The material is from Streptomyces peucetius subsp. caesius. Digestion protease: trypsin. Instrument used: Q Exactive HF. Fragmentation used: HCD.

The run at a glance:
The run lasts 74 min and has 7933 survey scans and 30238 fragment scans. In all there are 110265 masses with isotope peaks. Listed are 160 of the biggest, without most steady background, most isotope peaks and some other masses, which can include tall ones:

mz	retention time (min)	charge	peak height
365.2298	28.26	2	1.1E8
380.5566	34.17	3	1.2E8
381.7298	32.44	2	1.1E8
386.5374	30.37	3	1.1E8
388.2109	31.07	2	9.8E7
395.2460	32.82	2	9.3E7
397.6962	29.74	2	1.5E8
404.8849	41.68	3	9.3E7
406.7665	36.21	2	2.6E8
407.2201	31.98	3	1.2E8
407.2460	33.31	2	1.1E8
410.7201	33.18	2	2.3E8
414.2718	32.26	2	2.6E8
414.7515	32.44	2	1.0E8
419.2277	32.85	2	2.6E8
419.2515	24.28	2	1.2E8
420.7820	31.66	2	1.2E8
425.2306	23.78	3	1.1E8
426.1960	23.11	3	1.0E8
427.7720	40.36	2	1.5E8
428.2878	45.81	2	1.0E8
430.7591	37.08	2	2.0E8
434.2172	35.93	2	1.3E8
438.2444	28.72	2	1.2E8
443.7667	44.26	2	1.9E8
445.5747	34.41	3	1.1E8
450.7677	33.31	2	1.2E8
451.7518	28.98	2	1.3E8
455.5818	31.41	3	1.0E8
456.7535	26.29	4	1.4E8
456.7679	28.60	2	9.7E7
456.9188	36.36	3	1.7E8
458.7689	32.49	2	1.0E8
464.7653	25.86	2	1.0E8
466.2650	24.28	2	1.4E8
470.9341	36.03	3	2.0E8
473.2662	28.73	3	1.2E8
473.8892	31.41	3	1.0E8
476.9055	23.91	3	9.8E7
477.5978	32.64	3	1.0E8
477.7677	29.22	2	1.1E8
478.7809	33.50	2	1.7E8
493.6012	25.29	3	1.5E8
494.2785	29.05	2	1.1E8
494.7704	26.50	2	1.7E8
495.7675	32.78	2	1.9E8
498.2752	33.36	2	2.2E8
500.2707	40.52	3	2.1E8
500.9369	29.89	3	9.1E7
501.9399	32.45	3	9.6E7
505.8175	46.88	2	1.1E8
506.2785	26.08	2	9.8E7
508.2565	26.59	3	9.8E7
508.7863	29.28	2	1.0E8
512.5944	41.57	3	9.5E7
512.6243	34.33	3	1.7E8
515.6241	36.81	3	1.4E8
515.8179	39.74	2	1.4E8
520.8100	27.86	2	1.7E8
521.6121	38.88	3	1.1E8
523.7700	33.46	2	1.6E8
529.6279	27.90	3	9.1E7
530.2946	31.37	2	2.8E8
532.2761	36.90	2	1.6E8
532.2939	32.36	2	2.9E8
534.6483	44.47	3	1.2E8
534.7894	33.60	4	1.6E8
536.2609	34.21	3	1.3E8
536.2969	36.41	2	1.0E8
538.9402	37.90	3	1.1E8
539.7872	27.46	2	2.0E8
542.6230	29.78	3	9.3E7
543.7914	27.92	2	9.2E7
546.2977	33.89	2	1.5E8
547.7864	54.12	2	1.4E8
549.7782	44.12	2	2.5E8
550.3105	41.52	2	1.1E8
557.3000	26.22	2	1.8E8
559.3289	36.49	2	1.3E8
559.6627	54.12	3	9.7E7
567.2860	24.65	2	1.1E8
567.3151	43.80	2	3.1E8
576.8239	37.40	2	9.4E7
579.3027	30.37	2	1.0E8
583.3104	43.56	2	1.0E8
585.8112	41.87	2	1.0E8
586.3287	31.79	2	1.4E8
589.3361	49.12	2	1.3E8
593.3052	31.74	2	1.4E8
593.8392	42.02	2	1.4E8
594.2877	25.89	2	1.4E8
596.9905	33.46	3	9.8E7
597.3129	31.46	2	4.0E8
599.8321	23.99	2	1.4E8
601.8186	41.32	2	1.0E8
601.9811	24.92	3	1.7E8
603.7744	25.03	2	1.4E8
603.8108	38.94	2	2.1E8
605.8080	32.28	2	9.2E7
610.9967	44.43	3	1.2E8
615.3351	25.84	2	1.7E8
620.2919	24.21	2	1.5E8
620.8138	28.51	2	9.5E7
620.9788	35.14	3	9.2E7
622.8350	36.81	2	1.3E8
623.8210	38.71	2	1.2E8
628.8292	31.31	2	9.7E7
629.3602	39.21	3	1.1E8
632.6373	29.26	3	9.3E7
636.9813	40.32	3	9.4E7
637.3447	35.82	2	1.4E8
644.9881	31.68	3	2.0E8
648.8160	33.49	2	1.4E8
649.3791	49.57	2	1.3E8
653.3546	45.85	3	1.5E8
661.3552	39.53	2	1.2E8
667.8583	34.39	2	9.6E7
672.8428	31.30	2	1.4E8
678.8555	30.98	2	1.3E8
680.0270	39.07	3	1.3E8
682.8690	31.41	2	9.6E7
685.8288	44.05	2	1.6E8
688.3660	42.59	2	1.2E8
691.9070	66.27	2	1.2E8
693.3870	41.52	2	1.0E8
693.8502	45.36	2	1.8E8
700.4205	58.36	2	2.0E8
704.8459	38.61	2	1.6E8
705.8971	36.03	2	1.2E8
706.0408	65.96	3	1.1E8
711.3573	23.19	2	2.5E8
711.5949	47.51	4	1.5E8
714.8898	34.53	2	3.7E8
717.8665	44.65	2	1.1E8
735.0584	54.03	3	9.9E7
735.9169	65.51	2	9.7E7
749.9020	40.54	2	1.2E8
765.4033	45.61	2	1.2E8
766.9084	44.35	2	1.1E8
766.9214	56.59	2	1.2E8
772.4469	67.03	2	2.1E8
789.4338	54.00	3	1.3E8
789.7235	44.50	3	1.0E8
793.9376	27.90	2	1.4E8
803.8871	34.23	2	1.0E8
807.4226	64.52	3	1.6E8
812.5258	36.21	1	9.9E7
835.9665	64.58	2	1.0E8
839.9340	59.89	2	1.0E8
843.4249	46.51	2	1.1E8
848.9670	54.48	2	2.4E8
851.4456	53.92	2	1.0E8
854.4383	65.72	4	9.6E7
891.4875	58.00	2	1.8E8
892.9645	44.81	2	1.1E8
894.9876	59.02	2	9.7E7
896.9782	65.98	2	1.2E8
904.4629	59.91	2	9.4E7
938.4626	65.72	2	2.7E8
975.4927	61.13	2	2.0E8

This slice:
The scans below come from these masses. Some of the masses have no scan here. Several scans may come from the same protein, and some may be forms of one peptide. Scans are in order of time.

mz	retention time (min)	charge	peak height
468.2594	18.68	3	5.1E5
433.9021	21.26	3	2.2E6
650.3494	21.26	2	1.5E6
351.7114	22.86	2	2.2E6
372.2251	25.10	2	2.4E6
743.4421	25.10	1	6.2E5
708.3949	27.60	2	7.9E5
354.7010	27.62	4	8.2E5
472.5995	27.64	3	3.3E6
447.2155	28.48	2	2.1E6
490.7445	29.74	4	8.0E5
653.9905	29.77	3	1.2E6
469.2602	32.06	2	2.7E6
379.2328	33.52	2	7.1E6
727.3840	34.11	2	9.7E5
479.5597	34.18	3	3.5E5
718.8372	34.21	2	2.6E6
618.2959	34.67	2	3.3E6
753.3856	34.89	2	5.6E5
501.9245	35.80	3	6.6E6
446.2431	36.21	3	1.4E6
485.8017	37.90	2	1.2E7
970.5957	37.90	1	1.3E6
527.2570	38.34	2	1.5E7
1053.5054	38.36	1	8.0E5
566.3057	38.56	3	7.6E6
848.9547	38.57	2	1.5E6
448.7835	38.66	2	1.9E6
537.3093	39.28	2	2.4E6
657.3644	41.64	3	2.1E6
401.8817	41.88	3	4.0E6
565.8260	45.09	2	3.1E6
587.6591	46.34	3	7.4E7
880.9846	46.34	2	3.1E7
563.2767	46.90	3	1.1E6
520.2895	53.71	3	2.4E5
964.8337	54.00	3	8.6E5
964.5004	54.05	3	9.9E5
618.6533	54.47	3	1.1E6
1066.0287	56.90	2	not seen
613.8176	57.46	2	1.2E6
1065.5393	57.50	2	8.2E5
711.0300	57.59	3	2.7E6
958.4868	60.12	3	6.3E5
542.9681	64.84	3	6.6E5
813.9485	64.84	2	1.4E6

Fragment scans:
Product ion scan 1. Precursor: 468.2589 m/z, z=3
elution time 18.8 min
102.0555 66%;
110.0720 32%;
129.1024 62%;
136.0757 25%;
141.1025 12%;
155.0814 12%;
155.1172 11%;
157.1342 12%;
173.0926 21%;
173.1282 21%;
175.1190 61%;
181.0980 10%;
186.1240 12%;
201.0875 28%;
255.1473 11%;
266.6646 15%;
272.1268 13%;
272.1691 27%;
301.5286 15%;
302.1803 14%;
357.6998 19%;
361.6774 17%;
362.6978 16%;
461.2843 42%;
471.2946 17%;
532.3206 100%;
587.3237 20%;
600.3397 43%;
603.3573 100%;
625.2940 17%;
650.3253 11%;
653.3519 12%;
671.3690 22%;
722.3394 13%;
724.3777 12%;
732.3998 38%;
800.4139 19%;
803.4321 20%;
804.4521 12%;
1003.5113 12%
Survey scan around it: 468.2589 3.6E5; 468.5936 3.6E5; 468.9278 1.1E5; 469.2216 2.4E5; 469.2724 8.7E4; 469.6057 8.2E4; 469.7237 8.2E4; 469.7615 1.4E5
Best hit: ATVLFAPNIDWR
Chance of being right: 65%
Annotated peaks: 603.36 (b6), 532.32 (b5), 175.12 (y1), 461.28 (internal-TVLF), 173.09 (b2), 800.41 (y6), 155.08 (b2-18)

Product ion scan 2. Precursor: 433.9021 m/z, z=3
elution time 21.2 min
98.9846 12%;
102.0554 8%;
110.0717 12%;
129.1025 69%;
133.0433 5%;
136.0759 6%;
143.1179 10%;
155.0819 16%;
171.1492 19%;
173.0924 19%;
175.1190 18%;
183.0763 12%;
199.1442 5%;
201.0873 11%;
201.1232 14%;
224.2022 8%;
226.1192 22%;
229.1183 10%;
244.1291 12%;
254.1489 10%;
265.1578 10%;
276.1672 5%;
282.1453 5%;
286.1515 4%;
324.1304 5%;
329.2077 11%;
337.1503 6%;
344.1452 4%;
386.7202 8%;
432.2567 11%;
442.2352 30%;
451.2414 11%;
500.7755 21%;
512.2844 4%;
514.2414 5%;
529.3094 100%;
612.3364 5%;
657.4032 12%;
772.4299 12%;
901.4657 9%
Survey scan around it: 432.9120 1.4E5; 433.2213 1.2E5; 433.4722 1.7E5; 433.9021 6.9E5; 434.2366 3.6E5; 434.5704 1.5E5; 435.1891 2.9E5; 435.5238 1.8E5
Best hit: EAVVEDKPGVTR
Chance of being right: 99%
Annotated peaks: 529.31 (y5), 442.24 (y8-18^2+), 500.78 (y9^2+), 171.15 (internal-VV-28), 173.09 (a2), 175.12 (y1), 155.08 (internal-PG), 201.12 (internal-VT), 772.43 (y7), 244.13 (internal-DK), 657.40 (y6), 183.08 (b2-18), 329.21 (y6^2+), 201.09 (b2), 451.24 (y8^2+), 432.26 (y4), 254.15 (internal-PGV), 265.16 (y5^2+), 229.12 (internal-VE), 901.47 (y8), 102.06 (a1), 386.72 (y7^2+), 199.14 (internal-VV), 282.15 (b3-18), 276.17 (y2), 344.15 (internal-VED), 512.28 (y5-17)

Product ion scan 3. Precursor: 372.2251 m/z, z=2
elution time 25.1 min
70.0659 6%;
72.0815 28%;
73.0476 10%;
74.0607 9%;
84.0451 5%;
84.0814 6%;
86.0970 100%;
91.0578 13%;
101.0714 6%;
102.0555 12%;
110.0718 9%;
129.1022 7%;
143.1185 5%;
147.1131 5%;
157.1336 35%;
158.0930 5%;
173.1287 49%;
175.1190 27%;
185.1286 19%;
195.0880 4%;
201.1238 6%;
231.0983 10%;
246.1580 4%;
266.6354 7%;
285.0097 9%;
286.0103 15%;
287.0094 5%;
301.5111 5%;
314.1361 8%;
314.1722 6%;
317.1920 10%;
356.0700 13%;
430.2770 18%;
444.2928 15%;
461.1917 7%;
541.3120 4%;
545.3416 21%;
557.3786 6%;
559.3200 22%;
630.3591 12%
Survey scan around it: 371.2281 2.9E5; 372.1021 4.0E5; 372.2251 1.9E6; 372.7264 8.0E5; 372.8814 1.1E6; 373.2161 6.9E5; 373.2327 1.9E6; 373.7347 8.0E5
Best hit: LAELAAR
Chance of being right: 95%
Annotated peaks: 86.10 (imm(L/I)), 157.13 (a2), 175.12 (y1), 559.32 (y5), 185.13 (b2), 430.28 (y4), 102.06 (imm(E)), 630.36 (y6), 317.19 (y3), 314.17 (b3), 84.05 (imm(E-18)), 158.09 (y1-17), 541.31 (y5-18), 246.16 (y2)

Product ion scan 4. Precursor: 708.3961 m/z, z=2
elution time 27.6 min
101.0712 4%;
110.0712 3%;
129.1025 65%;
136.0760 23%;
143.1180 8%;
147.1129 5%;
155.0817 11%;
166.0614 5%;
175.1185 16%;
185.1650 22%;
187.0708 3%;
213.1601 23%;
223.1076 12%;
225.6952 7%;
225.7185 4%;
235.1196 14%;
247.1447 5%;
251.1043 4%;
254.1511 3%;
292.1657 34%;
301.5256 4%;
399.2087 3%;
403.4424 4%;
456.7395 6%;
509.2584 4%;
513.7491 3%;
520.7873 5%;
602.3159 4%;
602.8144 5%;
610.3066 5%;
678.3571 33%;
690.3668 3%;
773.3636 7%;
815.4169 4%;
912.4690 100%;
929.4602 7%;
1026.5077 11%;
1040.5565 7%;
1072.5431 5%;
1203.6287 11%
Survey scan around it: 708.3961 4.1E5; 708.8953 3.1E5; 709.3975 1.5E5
Best hit: VIYKPHPFTGTR
Chance of being right: 99%
Annotated peaks: 912.47 (y8), 292.17 (internal-YK), 678.36 (y6), 213.16 (b2), 136.08 (imm(Y)), 185.17 (a2), 175.12 (y1), 235.12 (internal-PH), 1203.63 (y10), 1040.56 (y9), 456.74 (y8^2+), 520.79 (y9^2+), 602.81 (y10^2+ iso1), 815.42 (y7), 602.32 (y10^2+), 399.21 (y7-18^2+), 110.07 (imm(H))

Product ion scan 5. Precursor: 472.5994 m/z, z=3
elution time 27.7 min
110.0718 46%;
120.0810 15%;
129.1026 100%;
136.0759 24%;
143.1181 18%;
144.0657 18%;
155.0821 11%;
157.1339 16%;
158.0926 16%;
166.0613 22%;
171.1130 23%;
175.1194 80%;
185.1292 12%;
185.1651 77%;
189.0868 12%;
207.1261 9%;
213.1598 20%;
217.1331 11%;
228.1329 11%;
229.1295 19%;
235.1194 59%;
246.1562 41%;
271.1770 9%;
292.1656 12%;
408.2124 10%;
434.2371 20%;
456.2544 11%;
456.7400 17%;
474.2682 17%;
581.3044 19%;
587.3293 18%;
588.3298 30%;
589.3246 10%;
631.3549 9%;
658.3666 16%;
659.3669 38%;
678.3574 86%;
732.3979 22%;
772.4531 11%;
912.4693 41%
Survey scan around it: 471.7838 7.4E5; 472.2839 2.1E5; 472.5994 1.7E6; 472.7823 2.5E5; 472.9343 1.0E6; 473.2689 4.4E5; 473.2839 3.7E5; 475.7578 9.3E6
Same neutral mass as scan 4, at another charge and at about the same time. Shared peaks include that scan's b2, y1, y6, y8 and y8^2+.
Best hit: VIYKPHPFTGTR
Chance of being right: 99%
Annotated peaks: 678.36 (y6), 175.12 (y1), 185.17 (a2), 235.12 (internal-PH), 110.07 (imm(H)), 912.47 (y8), 136.08 (imm(Y)), 434.24 (y4), 213.16 (b2), 581.30 (y5), 456.74 (y8^2+), 158.09 (y1-17), 120.08 (imm(F)), 292.17 (internal-YK), 408.21 (y7^2+), 207.13 (internal-PH-28)

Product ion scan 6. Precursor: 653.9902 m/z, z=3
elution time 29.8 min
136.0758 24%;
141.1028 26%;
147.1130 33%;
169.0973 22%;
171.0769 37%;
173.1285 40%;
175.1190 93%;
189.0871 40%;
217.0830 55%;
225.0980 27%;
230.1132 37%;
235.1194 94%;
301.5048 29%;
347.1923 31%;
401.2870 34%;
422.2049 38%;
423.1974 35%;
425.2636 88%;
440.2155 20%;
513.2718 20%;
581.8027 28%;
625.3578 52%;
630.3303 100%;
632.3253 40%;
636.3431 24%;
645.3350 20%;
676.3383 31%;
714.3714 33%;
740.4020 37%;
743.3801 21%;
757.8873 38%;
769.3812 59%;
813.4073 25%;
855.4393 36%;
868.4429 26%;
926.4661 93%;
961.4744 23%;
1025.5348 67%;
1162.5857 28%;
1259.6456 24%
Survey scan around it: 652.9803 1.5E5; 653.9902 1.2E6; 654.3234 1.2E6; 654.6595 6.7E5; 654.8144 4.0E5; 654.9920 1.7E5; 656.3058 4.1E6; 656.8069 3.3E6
Best hit: TDTQSPAPHVADSHDLIR
Chance of being right: 99%
Annotated peaks: 630.33 (y11^2+), 235.12 (internal-PH), 175.12 (y1), 926.47 (y8), 1025.53 (y9), 217.08 (b2), 189.09 (a2), 757.89 (y14^2+), 740.40 (y6), 230.11 (internal-TQ), 855.44 (y7), 423.20 (internal-HVAD), 401.29 (y3), 714.37 (y13^2+), 581.80 (y10^2+), 1162.59 (y10), 225.10 (internal-SH), 141.10 (internal-PA-28), 813.41 (y15-17^2+), 1259.65 (y11), 636.34 (y5-17), 169.10 (internal-PA), 513.27 (y9^2+)

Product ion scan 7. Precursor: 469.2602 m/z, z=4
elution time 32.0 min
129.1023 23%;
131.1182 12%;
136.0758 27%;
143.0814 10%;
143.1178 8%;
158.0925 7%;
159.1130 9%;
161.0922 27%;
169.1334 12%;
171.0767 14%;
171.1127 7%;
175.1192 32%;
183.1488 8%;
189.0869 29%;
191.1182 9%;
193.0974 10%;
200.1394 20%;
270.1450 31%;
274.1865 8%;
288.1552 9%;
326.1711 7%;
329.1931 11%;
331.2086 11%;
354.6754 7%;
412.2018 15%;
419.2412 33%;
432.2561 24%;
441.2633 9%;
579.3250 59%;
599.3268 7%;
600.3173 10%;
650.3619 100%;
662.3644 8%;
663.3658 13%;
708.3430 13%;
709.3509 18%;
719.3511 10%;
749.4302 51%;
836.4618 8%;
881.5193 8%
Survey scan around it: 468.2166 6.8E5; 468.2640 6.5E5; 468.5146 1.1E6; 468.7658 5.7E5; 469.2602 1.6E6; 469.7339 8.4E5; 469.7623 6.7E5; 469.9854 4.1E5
Best hit: none found

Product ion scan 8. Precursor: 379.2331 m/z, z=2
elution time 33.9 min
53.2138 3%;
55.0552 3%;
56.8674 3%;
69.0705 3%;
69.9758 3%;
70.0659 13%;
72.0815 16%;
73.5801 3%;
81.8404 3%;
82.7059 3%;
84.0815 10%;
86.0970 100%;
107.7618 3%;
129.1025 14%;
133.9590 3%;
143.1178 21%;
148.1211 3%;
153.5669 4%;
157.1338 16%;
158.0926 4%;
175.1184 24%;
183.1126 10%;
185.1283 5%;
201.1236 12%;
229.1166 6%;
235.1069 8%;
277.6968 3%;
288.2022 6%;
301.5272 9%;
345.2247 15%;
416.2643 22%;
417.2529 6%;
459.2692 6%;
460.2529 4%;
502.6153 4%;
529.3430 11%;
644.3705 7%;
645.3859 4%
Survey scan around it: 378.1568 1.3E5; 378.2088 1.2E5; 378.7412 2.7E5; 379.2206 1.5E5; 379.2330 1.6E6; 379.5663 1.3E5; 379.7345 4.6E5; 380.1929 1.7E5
Best hit: LDLAGLR
Chance of being right: 45%
Also possible: LDIAAVR (prob. 45%); LDLGALR (prob. 5%)
More than one peptide fits the precursor and some of the fragments.
Annotated peaks (best match): 86.10 (imm(L/I)), 175.12 (y1), 416.26 (y4), 157.13 (internal-LA-28), 345.22 (y3), 201.12 (a2), 529.34 (y5), 644.37 (y6), 229.12 (b2), 288.20 (y2), 185.13 (internal-LA), 158.09 (y1-17)

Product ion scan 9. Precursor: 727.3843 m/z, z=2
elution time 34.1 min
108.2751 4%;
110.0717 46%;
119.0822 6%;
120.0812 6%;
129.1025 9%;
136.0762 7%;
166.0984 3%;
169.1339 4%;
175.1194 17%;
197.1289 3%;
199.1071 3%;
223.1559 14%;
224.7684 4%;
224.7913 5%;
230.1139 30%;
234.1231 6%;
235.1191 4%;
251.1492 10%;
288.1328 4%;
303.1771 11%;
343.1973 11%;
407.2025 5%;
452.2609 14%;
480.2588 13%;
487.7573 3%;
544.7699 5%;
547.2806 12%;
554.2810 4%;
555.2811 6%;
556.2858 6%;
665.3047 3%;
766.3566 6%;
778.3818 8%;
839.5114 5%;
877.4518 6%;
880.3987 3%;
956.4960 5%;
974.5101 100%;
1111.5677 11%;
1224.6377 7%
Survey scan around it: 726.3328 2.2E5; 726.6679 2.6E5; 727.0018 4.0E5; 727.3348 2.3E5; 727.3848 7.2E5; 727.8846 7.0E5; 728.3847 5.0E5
Best hit: TQLHPVLNMSSAR
Chance of being right: 99%
Annotated peaks: 974.51 (y9), 110.07 (imm(H)), 230.11 (b2), 175.12 (y1), 223.16 (internal-LH-28), 452.26 (b8^2+), 480.26 (b4), 547.28 (y10-18^2+), 343.20 (b3), 1111.57 (y10), 251.15 (internal-LH), 778.38 (y7), 1224.64 (y11), 556.29 (y10^2+), 877.45 (y8), 956.50 (y9-18), 169.13 (internal-PV-28), 235.12 (internal-HP), 665.30 (y6), 487.76 (y9^2+), 197.13 (internal-PV)

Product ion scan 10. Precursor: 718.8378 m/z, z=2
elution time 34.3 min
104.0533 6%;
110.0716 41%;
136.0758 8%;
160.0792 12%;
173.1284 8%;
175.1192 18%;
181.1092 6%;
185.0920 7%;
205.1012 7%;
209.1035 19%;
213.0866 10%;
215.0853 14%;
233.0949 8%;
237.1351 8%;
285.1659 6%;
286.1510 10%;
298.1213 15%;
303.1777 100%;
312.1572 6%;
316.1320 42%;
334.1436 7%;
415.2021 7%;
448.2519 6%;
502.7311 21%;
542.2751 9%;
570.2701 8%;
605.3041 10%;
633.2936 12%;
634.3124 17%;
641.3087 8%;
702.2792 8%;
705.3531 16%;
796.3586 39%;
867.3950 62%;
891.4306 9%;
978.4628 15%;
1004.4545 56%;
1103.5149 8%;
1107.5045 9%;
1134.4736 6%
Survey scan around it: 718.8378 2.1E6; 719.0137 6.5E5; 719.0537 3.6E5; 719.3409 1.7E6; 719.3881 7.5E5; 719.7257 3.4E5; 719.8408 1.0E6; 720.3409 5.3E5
Best hit: ETVESWAGETATR
Chance of being right: 99%
Annotated peaks: 175.12 (y1), 634.31 (y6), 705.35 (y7), 978.46 (y9), 213.09 (b2-18), 891.43 (y8), 1107.50 (y10), 312.16 (b3-18), 448.25 (y4)

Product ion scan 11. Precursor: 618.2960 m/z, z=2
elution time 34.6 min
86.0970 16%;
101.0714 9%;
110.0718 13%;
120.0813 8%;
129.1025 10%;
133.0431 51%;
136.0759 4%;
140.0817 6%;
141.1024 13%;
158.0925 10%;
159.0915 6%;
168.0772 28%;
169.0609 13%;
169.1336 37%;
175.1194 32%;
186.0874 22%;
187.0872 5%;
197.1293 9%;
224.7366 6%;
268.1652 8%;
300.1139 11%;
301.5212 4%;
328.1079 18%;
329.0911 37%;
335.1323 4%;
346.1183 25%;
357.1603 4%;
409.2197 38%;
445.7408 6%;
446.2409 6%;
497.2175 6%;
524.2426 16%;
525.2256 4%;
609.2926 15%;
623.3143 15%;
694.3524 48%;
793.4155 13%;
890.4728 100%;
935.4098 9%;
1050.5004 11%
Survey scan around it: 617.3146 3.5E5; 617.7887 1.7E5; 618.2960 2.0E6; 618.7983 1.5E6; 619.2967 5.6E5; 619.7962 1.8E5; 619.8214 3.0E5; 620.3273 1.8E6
Best hit: QGC(cam)PVAVDSFR
Chance of being right: 99%
Annotated peaks: 890.47 (y8), 133.04 (imm(C(cam))), 694.35 (y6), 409.22 (y3), 329.09 (b3-17), 169.13 (internal-PV-28), 175.12 (y1), 168.08 (b2-18), 346.12 (b3), 186.09 (b2), 328.11 (b3-18), 524.24 (y4), 609.29 (p-18^2+), 623.31 (y5), 793.42 (y7), 169.06 (b2-17), 1050.50 (y9), 158.09 (a2), 197.13 (internal-PV), 101.07 (a1), 120.08 (imm(F)), 268.17 (internal-PVA), 446.24 (y8^2+ iso1), 445.74 (y8^2+), 357.16 (internal-C(cam)PV)

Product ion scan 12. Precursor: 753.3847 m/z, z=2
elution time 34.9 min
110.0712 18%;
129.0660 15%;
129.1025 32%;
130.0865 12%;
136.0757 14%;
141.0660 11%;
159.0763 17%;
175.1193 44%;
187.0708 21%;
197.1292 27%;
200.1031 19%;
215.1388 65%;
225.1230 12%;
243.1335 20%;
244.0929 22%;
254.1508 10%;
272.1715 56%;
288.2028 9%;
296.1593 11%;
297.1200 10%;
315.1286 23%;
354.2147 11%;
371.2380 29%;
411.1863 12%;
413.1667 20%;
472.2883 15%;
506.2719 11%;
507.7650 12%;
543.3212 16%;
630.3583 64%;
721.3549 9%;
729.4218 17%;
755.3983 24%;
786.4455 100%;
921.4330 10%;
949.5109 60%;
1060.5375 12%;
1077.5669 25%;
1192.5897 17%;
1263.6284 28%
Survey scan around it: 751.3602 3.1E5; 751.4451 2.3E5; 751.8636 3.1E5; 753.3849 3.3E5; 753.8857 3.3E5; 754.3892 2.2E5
Best hit: EIADQYGVSATPVR
Chance of being right: 99%
Annotated peaks: 786.45 (y8), 215.14 (a2), 630.36 (y6), 949.51 (y9), 175.12 (y1), 371.24 (y3), 1263.63 (y12), 197.13 (internal-PV), 1077.57 (y10), 315.13 (internal-ADQ), 244.09 (internal-DQ), 187.07 (internal-AD), 243.13 (b2), 159.08 (internal-SA), 729.42 (y7), 1192.59 (y11), 543.32 (y5), 472.29 (y4), 136.08 (imm(Y)), 411.19 (b4-18), 225.12 (b2-18), 1060.54 (y10-17), 354.21 (y3-17), 296.16 (b3-18), 141.07 (internal-SA-18)

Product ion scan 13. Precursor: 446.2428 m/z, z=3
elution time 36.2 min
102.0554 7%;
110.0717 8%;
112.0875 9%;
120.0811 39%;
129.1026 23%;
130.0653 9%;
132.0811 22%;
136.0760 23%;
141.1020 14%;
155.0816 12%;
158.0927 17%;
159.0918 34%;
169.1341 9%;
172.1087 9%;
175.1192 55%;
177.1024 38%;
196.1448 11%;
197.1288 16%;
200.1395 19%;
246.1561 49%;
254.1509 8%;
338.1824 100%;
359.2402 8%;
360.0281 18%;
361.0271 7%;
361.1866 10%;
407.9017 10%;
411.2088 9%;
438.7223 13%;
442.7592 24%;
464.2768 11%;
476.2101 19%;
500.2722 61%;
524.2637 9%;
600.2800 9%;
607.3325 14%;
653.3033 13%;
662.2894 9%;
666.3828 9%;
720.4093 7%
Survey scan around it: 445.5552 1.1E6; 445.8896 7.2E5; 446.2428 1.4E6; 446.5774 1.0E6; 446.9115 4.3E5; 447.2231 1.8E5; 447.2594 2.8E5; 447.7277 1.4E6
Best hit: DRRPVLFDYR
Chance of being right: 90%
Annotated peaks: 338.18 (y2), 500.27 (b8^2+), 175.12 (y1), 120.08 (imm(F)), 442.76 (b7^2+), 136.08 (imm(Y)), 158.09 (y1-17), 197.13 (internal-PV), 607.33 (b5-17), 407.90 (y9^3+), 600.28 (y4), 169.13 (internal-PV-28), 411.21 (b3-17), 112.09 (imm(R-17)), 720.41 (b6-17)

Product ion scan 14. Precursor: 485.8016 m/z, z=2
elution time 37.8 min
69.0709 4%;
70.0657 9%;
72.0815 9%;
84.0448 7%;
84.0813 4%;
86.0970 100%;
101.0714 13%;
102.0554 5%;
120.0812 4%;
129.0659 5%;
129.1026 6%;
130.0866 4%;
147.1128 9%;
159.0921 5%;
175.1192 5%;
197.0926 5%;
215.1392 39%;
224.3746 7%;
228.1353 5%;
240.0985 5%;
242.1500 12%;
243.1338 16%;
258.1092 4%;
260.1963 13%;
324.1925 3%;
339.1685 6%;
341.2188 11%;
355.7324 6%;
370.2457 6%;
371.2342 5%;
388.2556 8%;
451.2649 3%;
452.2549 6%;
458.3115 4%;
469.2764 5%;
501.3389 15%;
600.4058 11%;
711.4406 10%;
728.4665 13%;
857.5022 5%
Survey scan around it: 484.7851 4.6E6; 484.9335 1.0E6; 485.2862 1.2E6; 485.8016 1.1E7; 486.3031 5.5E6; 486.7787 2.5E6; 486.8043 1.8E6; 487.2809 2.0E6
Best hit: IEQVLQIK
Chance of being right: 99%
Annotated peaks: 86.10 (imm(L/I)), 215.14 (a2), 243.13 (b2), 501.34 (y4), 101.07 (imm(Q)), 728.47 (y6), 260.20 (y2), 242.15 (internal-LQ), 600.41 (y5), 341.22 (internal-QVL), 711.44 (y6-17), 72.08 (imm(V)), 147.11 (y1), 388.26 (y3), 84.04 (imm(E-18)), 370.25 (y3-18), 129.10 (y1-18), 452.25 (b4-18), 857.50 (y7), 102.06 (imm(E)), 228.14 (internal-QV), 240.10 (internal-EQ-18), 469.28 (internal-QVLQ), 130.09 (y1-17), 258.11 (internal-EQ), 84.08 (imm(K-17))

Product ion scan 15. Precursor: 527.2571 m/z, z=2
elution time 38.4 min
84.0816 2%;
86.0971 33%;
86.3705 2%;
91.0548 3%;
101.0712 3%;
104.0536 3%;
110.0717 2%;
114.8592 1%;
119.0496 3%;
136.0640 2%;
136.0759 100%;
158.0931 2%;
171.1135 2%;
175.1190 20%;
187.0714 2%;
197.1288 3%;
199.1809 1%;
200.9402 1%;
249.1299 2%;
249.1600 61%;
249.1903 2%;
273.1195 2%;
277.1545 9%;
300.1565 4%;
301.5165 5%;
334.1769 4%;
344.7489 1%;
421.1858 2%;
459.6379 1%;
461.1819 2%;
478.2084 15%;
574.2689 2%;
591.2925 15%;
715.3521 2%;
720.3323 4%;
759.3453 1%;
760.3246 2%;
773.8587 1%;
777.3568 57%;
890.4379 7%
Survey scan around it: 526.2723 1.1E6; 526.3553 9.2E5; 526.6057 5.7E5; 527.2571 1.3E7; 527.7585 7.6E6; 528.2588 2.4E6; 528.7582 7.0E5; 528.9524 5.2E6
Best hit: YLGELGMDR
Chance of being right: 99%
Annotated peaks: 136.08 (imm(Y)), 249.16 (a2), 777.36 (y7), 86.10 (imm(L/I)), 175.12 (y1), 478.21 (y4), 591.29 (y5), 277.15 (b2), 890.44 (y8), 334.18 (b3), 720.33 (y6), 300.16 (internal-LGE), 104.05 (imm(M)), 574.27 (y5-17), 158.09 (y1-17), 187.07 (internal-GE), 171.11 (internal-LG), 760.32 (y7-17), 273.12 (y2-17), 461.18 (y4-17), 421.19 (y3), 759.35 (y7-18)

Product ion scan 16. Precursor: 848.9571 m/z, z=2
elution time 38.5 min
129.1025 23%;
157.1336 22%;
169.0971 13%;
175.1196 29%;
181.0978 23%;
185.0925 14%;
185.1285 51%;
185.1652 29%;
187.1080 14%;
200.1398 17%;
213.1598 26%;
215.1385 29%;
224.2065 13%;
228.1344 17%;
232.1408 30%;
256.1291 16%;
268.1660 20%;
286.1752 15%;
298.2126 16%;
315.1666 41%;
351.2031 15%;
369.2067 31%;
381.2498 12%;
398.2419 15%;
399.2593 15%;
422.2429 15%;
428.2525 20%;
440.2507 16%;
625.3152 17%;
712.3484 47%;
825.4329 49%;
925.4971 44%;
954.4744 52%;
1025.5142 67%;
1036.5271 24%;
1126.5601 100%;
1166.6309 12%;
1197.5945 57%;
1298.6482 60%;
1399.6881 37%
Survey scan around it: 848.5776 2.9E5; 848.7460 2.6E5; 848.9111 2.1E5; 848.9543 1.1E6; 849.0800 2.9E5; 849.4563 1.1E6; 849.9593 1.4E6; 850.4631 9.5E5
Best hit: LALTTATAELSQQHGR
Chance of being right: 99%
Annotated peaks: 1126.56 (y10), 1025.51 (y9), 1298.65 (y12), 1197.59 (y11), 954.47 (y8), 185.13 (b2), 825.43 (y7), 712.35 (y6), 1399.69 (y13), 232.14 (y2), 175.12 (y1), 215.14 (internal-LT), 157.13 (a2), 268.17 (internal-ALT-18), 625.32 (y5), 298.21 (b3), 399.26 (b4), 286.18 (internal-ALT), 381.25 (b4-18)

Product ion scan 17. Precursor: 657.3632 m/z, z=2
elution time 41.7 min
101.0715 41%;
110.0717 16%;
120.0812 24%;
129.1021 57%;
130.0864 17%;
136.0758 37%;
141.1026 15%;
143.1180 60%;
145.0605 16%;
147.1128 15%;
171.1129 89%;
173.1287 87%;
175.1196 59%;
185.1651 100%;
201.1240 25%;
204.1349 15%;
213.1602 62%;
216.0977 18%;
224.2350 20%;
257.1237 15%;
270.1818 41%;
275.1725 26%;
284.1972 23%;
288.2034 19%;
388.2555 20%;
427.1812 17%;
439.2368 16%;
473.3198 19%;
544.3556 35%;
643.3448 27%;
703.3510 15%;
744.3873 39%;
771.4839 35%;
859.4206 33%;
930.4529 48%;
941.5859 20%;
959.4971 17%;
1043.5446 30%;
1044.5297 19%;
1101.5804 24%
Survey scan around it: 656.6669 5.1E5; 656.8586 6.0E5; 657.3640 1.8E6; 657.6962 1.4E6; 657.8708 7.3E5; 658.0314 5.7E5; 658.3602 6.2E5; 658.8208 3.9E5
Best hit: AVVLADTPEELR as its M+1 isotope
Chance of being right: 99%
Annotated peaks: 171.11 (b2), 143.12 (a2), 175.12 (y1), 930.45 (y8), 270.18 (b3), 744.39 (y6), 859.42 (y7), 1043.54 (y9), 643.34 (y5), 284.20 (internal-VLA), 288.20 (y2)

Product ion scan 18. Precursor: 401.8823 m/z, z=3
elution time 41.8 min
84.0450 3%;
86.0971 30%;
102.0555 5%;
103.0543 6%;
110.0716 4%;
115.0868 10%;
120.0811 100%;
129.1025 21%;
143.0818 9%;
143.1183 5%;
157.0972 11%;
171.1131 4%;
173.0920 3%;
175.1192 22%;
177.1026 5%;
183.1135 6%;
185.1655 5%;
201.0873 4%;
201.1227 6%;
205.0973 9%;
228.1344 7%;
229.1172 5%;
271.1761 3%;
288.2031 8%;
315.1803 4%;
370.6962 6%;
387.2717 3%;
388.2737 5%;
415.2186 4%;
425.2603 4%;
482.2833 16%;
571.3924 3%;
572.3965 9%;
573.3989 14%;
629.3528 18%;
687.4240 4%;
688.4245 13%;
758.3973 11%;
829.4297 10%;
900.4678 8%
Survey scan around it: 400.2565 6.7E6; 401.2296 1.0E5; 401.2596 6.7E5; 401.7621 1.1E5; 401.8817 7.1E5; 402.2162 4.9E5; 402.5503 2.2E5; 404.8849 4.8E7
Best hit: FGVAAEFGHIR
Chance of being right: 99%
Annotated peaks: 120.08 (imm(F)), 86.10 (imm(L/I)), 175.12 (y1), 129.10 (internal-GV-28), 629.35 (y5), 482.28 (y4), 758.40 (y6), 157.10 (internal-GV), 829.43 (y7), 115.09 (internal-AA-28), 205.10 (b2), 143.08 (internal-AA), 900.47 (y8), 288.20 (y2), 228.13 (internal-GVA), 370.70 (y6-18^2+), 177.10 (a2), 102.06 (imm(E)), 143.12 (internal-VA-28), 171.11 (internal-VA), 425.26 (y3), 110.07 (imm(H)), 201.09 (internal-AE), 315.18 (y5^2+), 415.22 (y7^2+), 173.09 (internal-AE-28), 271.18 (y2-17), 84.05 (imm(E-18))

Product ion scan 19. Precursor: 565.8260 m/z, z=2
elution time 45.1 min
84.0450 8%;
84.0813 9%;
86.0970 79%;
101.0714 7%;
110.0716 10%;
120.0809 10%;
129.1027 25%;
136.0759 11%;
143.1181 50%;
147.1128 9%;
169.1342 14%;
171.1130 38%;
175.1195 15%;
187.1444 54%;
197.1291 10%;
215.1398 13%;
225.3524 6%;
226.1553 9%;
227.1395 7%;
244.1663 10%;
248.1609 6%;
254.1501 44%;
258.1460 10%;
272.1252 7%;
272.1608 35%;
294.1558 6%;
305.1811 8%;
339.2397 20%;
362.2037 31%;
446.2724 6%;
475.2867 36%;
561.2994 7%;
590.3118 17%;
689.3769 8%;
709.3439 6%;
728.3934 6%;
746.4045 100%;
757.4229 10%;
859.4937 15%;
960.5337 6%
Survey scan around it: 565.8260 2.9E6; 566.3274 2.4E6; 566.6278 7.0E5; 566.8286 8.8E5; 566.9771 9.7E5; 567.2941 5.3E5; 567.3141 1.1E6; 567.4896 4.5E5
Best hit: GLTIGVDIGGTK
Chance of being right: 99%
Annotated peaks: 746.40 (y8), 86.10 (imm(L/I)), 187.14 (internal-LT-28), 143.12 (a2), 254.15 (b3-18), 171.11 (b2), 475.29 (y5), 272.16 (b3), 362.20 (y4), 129.10 (y1-18), 590.31 (y6), 859.49 (y9), 215.14 (internal-LT), 244.17 (a3), 197.13 (internal-LT-18), 147.11 (y1), 84.08 (imm(K-17)), 305.18 (y3), 689.38 (y7), 272.13 (internal-GVD), 248.16 (y2), 728.39 (y8-18), 960.53 (y10)

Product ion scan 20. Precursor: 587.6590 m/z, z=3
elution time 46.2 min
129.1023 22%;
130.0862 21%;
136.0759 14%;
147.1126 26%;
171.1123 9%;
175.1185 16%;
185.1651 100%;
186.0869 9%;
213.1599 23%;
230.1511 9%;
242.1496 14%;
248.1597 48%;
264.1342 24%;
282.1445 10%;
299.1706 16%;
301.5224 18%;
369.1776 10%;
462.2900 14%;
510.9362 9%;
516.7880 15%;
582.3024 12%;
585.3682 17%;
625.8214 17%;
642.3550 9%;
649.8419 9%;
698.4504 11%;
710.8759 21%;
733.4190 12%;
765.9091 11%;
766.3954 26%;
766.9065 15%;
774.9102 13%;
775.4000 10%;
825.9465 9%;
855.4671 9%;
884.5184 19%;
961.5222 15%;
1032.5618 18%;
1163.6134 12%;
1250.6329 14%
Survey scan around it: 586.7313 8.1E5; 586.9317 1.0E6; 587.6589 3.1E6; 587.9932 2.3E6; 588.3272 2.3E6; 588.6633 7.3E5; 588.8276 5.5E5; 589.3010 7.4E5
Best hit: VLQGLSMAIDRDTITK
Chance of being right: 99%
Annotated peaks: 185.17 (a2), 248.16 (y2), 766.40 (y14-17^2+), 147.11 (y1), 213.16 (b2), 129.10 (y1-18), 130.09 (y1-17), 710.88 (y13^2+), 1032.56 (y9), 625.82 (y11^2+), 299.17 (internal-LQG), 961.52 (y8), 516.79 (y9^2+), 462.29 (y4), 242.15 (internal-LQ), 1250.63 (y11), 774.91 (y14^2+), 733.42 (y6), 1163.61 (y10), 582.30 (y10^2+), 765.91 (y14-18^2+), 186.09 (internal-QG), 230.15 (y2-18), 171.11 (internal-GL)

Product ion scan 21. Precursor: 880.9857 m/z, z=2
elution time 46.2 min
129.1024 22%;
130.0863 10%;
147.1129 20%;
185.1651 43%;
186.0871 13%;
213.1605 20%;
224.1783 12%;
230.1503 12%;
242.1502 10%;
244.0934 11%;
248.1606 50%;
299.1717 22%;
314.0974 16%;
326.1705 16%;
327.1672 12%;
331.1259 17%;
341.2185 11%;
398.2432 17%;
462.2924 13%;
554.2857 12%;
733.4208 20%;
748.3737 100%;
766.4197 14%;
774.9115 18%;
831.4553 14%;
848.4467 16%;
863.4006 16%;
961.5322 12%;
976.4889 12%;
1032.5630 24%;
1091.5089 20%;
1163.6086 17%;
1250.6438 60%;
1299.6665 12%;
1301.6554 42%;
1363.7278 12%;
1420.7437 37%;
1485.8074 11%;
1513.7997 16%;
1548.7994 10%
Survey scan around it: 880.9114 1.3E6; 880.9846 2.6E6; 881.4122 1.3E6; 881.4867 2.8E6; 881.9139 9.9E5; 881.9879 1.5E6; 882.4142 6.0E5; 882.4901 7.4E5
The same neutral mass as scan 20, at another charge and at about the same time. Shared peaks include scan 20's y2, y4, y6, y8, y9, y10, y11 and y14^2+.
Best hit: VLQGLSMAIDRDTITK
Chance of being right: 99%
Annotated peaks: 1250.64 (y11), 248.16 (y2), 185.17 (a2), 1420.74 (y13), 1032.56 (y9), 299.17 (internal-LQG), 129.10 (y1-18), 147.11 (y1), 213.16 (b2), 733.42 (y6), 774.91 (y14^2+), 1163.61 (y10), 398.24 (b4), 848.45 (y7), 1513.80 (b14), 831.46 (y15^2+), 186.09 (internal-QG), 462.29 (y4), 961.53 (y8), 1363.73 (y12), 230.15 (y2-18), 1299.67 (b12), 1485.81 (a14), 341.22 (b3), 130.09 (y1-17), 1548.80 (y14), 242.15 (internal-LQ)
Likely also present: ESDQPLDLDPSQGFGR [z=2] - 748.37 (y7), 863.40 (y8), 976.49 (y9), 1091.51 (y10), 1301.66 (y12)

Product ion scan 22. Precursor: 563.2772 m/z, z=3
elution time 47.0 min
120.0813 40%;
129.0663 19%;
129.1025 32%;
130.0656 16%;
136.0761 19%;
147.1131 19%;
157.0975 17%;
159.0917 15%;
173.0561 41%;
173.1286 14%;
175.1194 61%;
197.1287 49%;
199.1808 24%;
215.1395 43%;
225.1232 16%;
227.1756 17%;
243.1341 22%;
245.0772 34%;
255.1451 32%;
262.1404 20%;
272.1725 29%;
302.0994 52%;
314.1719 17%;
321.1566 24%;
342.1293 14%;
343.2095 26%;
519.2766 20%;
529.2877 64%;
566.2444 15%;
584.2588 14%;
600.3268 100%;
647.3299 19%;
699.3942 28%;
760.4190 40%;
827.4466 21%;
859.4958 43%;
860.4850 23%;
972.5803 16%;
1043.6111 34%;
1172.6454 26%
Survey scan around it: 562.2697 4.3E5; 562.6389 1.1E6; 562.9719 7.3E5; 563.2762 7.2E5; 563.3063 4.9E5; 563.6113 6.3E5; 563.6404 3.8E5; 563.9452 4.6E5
Best hit: EIETEMQQVAWAPR
Chance of being right: 99%
Annotated peaks: 600.33 (y5), 529.29 (y4), 175.12 (y1), 215.14 (a2), 255.15 (y2-17), 272.17 (y2), 699.39 (y6), 343.21 (y3), 243.13 (b2), 827.45 (y7), 225.12 (b2-18), 159.09 (imm(W)), 584.26 (b5-18)
Likely also present: VGDEIEALVLQKEDK [z=3] - 147.11 (y1), 157.10 (b2), 262.14 (y2), 519.28 (y4), 760.42 (y6), 972.58 (y8), 1043.61 (y9)

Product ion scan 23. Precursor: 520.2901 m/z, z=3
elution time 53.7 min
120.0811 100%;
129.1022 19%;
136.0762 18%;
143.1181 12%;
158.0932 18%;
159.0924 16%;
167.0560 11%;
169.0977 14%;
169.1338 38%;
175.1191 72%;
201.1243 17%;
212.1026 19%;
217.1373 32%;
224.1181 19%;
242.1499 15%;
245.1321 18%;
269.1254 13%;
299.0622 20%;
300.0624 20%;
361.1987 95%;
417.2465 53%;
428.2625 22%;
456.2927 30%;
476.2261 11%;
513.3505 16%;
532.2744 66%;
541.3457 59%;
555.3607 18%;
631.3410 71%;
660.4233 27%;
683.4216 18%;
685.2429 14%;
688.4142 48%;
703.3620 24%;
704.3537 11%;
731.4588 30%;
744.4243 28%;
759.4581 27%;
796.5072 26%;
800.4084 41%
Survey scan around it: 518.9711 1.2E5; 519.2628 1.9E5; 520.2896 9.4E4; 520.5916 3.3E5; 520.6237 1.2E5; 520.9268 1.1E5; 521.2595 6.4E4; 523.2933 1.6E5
Best hit: RATVLFAPNIDWR
Chance of being right: 99%
Annotated peaks: 120.08 (imm(F)), 361.20 (y2), 175.12 (y1), 541.35 (b5), 688.41 (b6), 800.41 (y6), 731.46 (a7), 660.42 (a6), 759.46 (b7), 428.26 (b4), 212.10 (internal-PN), 158.09 (y1-17), 201.12 (internal-TV), 159.09 (imm(W)), 513.35 (a5), 169.10 (internal-AP), 476.23 (y3)

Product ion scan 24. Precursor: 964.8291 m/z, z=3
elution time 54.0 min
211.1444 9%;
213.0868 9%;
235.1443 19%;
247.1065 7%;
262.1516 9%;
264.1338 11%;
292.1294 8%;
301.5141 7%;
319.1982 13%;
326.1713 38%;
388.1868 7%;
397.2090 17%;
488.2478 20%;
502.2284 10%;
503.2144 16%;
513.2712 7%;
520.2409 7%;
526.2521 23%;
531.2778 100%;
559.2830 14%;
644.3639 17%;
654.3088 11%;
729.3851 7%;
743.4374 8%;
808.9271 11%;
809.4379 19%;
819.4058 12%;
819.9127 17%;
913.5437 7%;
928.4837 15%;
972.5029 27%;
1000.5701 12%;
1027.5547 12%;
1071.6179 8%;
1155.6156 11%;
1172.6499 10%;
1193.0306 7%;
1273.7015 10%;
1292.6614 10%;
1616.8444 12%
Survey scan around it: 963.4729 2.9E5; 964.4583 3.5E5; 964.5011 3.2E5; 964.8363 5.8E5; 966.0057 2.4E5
Best hit: QYLDVGTGIPTEPNLHQVAQAVAPESR as its M+2 isotope
Chance of being right: 90%
Annotated peaks: 972.50 (y18^2+), 488.25 (y4), 397.21 (internal-VAPE), 503.21 (b4-17), 928.48 (y9), 559.28 (y5), 1616.84 (y15), 1027.55 (y10), 1155.62 (y11), 264.13 (a2), 808.93 (y15^2+), 1292.66 (y12), 502.23 (b4-18), 262.15 (y2), 292.13 (b2), 388.19 (b3-17), 729.39 (y7), 520.24 (b4)

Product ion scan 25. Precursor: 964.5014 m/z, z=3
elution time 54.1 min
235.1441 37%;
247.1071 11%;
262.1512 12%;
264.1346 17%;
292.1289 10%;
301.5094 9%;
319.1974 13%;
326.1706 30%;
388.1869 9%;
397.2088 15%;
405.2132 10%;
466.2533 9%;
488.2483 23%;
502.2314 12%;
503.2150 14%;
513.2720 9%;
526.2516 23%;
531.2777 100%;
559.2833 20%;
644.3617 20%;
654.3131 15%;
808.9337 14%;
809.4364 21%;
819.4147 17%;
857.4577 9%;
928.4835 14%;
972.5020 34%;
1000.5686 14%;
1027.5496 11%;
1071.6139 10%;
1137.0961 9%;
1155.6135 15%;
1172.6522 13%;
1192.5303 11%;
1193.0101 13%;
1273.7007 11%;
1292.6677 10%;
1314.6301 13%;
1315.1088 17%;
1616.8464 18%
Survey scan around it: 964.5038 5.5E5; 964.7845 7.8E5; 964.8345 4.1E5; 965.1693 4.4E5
Best hit: QYLDVGTGIPTEPNLHQVAQAVAPESR as its M+1 isotope
Chance of being right: 90%
Annotated peaks: 972.50 (y18^2+), 488.25 (y4), 809.44 (y15^2+ iso1), 559.28 (y5), 1616.85 (y15), 264.13 (a2), 1155.61 (y11), 397.21 (internal-VAPE), 503.22 (b4-17), 928.48 (y9), 808.93 (y15^2+), 502.23 (b4-18), 262.15 (y2), 1027.55 (y10), 1292.67 (y12), 292.13 (b2), 405.21 (b3), 857.46 (y8), 388.19 (b3-17)

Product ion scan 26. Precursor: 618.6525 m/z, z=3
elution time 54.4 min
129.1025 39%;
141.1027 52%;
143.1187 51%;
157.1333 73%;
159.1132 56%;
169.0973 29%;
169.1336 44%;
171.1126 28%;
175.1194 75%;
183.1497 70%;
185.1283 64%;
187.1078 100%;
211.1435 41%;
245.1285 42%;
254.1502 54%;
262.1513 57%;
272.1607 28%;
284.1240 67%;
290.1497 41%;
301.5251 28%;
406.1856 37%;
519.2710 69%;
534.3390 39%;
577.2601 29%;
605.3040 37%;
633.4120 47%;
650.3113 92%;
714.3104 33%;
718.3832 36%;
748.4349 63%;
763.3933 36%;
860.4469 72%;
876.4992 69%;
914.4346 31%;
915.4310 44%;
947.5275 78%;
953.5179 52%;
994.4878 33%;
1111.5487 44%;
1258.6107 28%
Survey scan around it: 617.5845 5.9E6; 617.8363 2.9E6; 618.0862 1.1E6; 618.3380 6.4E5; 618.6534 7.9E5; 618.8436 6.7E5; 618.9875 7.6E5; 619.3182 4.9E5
Best hit: IPVHEAAFEPLMLAC(cam)R
Chance of being right: 99%
Annotated peaks: 650.31 (y5), 175.12 (y1), 860.45 (y7), 183.15 (a2), 519.27 (y4), 211.14 (b2), 290.15 (internal-AAF), 605.30 (internal-PVHEAA), 406.19 (y3), 718.38 (b7), 763.39 (y6), 994.49 (b9)

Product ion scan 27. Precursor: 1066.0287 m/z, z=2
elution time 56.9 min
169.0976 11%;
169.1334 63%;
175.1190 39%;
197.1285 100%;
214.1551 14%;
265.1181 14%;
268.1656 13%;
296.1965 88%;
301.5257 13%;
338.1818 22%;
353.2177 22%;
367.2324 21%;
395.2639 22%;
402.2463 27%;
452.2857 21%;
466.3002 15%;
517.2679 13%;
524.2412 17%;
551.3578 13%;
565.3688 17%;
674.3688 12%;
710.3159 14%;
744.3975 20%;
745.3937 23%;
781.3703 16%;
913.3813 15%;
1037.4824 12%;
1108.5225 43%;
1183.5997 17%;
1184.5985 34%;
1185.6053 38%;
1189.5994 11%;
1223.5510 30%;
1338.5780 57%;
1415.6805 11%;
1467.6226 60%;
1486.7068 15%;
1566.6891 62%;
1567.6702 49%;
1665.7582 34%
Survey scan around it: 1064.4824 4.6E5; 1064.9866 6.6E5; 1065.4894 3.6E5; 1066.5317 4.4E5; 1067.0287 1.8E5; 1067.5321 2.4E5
Best hit: VGLPVVVEN(deam)DANAAAWGEYR
Chance of being right: 99%
Annotated peaks: 197.13 (internal-PV), 296.20 (internal-PVV), 169.13 (internal-PV-28), 1566.69 (y14), 1467.62 (y13), 1338.58 (y12), 1108.52 (y10), 175.12 (y1), 1665.76 (y15), 1223.55 (y11), 395.26 (internal-PVVV), 338.18 (y2), 367.23 (b4), 565.37 (b6), 524.24 (y4), 781.37 (y6), 466.30 (b5), 710.32 (y5), 268.17 (internal-GLP), 1037.48 (y9)

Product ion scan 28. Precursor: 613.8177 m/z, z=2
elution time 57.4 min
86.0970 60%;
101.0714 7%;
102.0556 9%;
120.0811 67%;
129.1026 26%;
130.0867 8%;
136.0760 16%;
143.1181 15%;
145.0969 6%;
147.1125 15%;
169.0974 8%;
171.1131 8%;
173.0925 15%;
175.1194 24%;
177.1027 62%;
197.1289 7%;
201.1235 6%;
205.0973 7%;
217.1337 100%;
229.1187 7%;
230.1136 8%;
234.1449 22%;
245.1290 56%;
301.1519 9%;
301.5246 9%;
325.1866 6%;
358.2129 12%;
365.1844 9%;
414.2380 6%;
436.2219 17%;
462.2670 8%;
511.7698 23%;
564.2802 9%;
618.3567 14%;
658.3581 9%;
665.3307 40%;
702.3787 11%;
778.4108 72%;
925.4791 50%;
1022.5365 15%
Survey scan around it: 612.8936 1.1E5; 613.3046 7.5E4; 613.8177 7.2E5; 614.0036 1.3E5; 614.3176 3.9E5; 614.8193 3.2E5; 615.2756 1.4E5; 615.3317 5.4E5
Best hit: GFPFLTQAMSK
Chance of being right: 99%
Annotated peaks: 217.13 (internal-FP-28), 778.41 (y7), 120.08 (imm(F)), 177.10 (a2), 86.10 (imm(L/I)), 245.13 (internal-FP), 925.48 (y8), 665.33 (y6), 129.10 (y1-18), 511.77 (y9^2+), 234.14 (y2), 436.22 (y4), 1022.54 (y9), 147.11 (y1), 358.21 (internal-PFL), 564.28 (y5), 365.18 (y3), 658.36 (internal-PFLTQA), 301.15 (internal-TQA), 130.09 (y1-17), 230.11 (internal-TQ), 101.07 (imm(Q)), 205.10 (b2)

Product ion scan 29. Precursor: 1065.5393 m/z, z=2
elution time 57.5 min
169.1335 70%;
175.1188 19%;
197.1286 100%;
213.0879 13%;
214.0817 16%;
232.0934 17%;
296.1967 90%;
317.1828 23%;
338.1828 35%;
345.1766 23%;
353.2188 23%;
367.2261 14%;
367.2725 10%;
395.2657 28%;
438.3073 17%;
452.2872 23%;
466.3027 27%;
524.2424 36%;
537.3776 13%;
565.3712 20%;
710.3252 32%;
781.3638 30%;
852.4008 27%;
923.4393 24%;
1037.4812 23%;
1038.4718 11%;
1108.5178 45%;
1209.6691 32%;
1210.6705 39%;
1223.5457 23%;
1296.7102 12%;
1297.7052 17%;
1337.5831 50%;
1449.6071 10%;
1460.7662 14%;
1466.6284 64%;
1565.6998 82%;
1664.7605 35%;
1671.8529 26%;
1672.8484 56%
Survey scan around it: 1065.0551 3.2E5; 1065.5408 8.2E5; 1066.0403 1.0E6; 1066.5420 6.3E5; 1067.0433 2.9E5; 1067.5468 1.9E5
Against scan 27, this peptide measures about 0.98 Da lighter. Recurring here: scan 27's y1, y2, y4, y5, y6, y9, y10 and y11. Moved by the same mass: that scan's y12 to 1337.58, y13 to 1466.63, y14 to 1565.70, y15 to 1664.76.
Best hit: VGLPVVVENDANAAAWGEYR
Chance of being right: 99%
Annotated peaks: 197.13 (internal-PV), 296.20 (internal-PVV), 1565.70 (y14), 169.13 (internal-PV-28), 1466.63 (y13), 1337.58 (y12), 1108.52 (y10), 524.24 (y4), 1664.76 (y15), 338.18 (y2), 710.33 (y5), 781.36 (y6), 395.27 (internal-PVVV), 466.30 (b5), 852.40 (y7), 923.44 (y8), 1223.55 (y11), 1037.48 (y9), 565.37 (b6), 175.12 (y1), 438.31 (a5), 537.38 (a6), 1449.61 (y13-17)

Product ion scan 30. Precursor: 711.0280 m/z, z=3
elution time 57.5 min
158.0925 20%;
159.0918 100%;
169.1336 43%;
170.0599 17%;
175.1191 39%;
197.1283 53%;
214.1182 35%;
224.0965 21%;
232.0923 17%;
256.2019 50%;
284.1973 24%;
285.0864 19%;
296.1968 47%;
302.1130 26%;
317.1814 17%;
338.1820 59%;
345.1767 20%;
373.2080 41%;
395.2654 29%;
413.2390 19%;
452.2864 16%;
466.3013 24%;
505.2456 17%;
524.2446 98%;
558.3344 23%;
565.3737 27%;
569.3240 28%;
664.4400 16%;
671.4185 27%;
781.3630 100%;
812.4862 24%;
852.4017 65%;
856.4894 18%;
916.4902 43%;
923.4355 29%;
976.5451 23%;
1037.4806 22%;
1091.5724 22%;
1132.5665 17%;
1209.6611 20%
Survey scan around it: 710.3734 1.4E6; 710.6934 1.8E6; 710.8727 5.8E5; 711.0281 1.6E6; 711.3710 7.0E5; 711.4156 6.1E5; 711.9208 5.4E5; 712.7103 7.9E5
Best hit: VGLPVVVENDANAAAWGEYR as its M+1 isotope
Chance of being right: 99%
Annotated peaks: 781.36 (y6), 159.09 (imm(W)), 524.24 (y4), 852.40 (y7), 338.18 (y2), 197.13 (internal-PV), 296.20 (internal-PVV), 169.13 (internal-PV-28), 175.12 (y1), 214.12 (internal-AAA), 923.44 (y8), 395.27 (internal-PVVV), 565.37 (b6), 466.30 (b5), 1037.48 (y9), 158.09 (y1-17), 664.44 (b7)

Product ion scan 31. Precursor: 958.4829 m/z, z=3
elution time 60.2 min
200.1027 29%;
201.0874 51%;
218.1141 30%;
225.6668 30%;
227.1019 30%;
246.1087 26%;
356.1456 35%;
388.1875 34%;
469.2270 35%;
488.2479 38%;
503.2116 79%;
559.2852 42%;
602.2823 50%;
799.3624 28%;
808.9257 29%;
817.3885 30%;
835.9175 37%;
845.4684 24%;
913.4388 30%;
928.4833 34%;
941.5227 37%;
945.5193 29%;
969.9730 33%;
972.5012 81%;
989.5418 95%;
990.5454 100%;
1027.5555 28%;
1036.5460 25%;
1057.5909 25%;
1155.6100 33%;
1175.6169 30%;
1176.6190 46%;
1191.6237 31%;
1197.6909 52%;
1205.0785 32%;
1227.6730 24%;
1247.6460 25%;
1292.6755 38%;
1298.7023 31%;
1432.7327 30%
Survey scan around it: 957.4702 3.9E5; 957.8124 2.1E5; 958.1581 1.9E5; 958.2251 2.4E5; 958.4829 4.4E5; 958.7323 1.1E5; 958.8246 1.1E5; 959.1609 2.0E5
Best hit: (pyro)-QYLDVGTGIPTEPNLHQVAQAVAPESR
Chance of being right: 90%
Annotated peaks: 972.50 (y18^2+), 503.21 (b4), 602.28 (b5), 559.29 (y5), 1292.68 (y12), 488.25 (y4), 388.19 (b3), 928.48 (y9), 1155.61 (y11), 913.44 (b9-17), 808.93 (y15^2+), 799.36 (b8-18), 1027.56 (y10)

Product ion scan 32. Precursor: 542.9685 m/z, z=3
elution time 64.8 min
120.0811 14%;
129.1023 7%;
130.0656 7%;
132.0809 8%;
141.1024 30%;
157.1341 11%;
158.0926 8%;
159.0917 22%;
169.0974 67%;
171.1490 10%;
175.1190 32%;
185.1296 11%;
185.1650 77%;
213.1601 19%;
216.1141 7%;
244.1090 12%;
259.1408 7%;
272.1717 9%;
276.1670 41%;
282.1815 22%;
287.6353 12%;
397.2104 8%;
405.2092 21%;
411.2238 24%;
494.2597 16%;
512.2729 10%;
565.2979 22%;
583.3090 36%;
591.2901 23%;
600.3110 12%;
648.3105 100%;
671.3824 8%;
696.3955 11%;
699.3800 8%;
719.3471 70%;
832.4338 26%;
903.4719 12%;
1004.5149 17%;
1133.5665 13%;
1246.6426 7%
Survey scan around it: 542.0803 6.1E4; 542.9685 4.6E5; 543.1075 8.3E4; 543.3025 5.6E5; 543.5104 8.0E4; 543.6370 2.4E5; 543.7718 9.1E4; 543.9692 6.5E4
Best hit: LVPAIETALAGWETR
Chance of being right: 99%
Annotated peaks: 648.31 (y5), 185.17 (a2), 719.35 (y6), 169.10 (internal-PA), 276.17 (y2), 583.31 (internal-PAIETA), 175.12 (y1), 141.10 (internal-PA-28), 832.43 (y7), 411.22 (internal-PAIE), 591.29 (y4), 159.09 (imm(W)), 282.18 (internal-PAI), 405.21 (y3), 213.16 (b2), 1004.51 (y9), 1133.57 (y10), 287.64 (y4-17^2+), 903.47 (y8), 244.11 (internal-GW), 157.13 (internal-AI-28), 185.13 (internal-AI), 512.27 (internal-PAIET), 158.09 (y1-17), 1246.64 (y11), 259.14 (y2-17), 216.11 (internal-GW-28)

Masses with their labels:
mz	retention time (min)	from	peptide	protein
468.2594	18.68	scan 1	ATVLFAPNIDWR (uncertain)	Glucokinase (A0ABY6I3V7), if the peptide is right
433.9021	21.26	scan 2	EAVVEDKPGVTR	der
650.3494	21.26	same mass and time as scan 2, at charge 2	EAVVEDKPGVTR	der
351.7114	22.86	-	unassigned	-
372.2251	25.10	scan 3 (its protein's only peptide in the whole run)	LAELAAR	Aromatic amino acid transaminase (A0ABY6HZF2) (rests on one peptide)
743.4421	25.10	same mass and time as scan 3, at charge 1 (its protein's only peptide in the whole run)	LAELAAR	Aromatic amino acid transaminase (A0ABY6HZF2) (rests on one peptide)
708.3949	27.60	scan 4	VIYKPHPFTGTR	-
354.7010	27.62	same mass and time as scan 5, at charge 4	VIYKPHPFTGTR	-
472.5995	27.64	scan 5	VIYKPHPFTGTR	-
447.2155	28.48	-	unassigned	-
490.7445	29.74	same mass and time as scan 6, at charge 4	TDTQSPAPHVADSHDLIR	-
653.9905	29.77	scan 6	TDTQSPAPHVADSHDLIR	-
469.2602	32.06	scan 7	unassigned	-
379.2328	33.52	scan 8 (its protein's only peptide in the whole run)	LDLAGLR (only a guess)	Nucleotidyltransferase domain-containing protein (A0ABY6I5T7), if the peptide is right (rests on one peptide)
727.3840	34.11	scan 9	TQLHPVLNMSSAR	-
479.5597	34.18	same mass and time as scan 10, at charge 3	ETVESWAGETATR	WYL domain-containing protein (A0ABY6I2K5)
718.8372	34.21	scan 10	ETVESWAGETATR	WYL domain-containing protein (A0ABY6I2K5)
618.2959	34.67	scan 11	QGC(cam)PVAVDSFR	Glucokinase (A0ABY6I3V7)
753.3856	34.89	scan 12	EIADQYGVSATPVR	-
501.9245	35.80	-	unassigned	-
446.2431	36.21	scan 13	DRRPVLFDYR	WYL domain-containing protein (A0ABY6I2K5)
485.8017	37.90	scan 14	IEQVLQIK	-
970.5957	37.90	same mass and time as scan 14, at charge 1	IEQVLQIK	-
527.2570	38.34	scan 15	YLGELGMDR	-
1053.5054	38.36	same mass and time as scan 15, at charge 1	YLGELGMDR	-
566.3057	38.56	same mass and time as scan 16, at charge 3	LALTTATAELSQQHGR	-
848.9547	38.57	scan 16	LALTTATAELSQQHGR	-
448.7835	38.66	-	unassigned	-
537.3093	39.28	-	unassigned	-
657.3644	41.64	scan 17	AVVLADTPEELR as its M+1 isotope	-
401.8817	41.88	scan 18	FGVAAEFGHIR	Glucokinase (A0ABY6I3V7)
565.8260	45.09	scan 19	GLTIGVDIGGTK	Glucokinase (A0ABY6I3V7)
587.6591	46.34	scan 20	VLQGLSMAIDRDTITK	-
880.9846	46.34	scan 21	VLQGLSMAIDRDTITK	-
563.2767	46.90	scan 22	EIETEMQQVAWAPR	der
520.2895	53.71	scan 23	RATVLFAPNIDWR	Glucokinase (A0ABY6I3V7)
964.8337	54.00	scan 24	QYLDVGTGIPTEPNLHQVAQAVAPESR as its M+2 isotope	-
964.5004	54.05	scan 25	QYLDVGTGIPTEPNLHQVAQAVAPESR as its M+1 isotope	-
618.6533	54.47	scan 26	IPVHEAAFEPLMLAC(cam)R	WYL domain-containing protein (A0ABY6I2K5)
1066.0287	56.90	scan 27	VGLPVVVEN(deam)DANAAAWGEYR	Glucokinase (A0ABY6I3V7)
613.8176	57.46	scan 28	GFPFLTQAMSK	-
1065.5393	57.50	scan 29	VGLPVVVENDANAAAWGEYR	Glucokinase (A0ABY6I3V7)
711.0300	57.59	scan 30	VGLPVVVENDANAAAWGEYR as its M+1 isotope	Glucokinase (A0ABY6I3V7)
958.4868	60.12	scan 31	(pyro)-QYLDVGTGIPTEPNLHQVAQAVAPESR	-
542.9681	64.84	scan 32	LVPAIETALAGWETR	der
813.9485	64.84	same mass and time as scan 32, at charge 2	LVPAIETALAGWETR	der

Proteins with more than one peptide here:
- Scans 2, 22 and 32: 3 peptides of GTPase Der (der, A0ABY6I2Y6). These scans cover residues 69-80, 354-367 and 381-395 of its 482 residues.
- Scans 10, 13 and 26: 3 peptides of WYL domain-containing protein (OGH68_06840, A0ABY6I2K5). These scans cover residues 142-167 and 235-247 of its 319 residues.
- Scans 11, 18, 19, 23, 27, 29 and 30: 5 peptides of Glucokinase (OGH68_09320, A0ABY6I3V7). These scans cover residues 2-13, 72-84, 96-115, 149-159 and 224-234 of its 313 residues. Scan 1 may belong here too.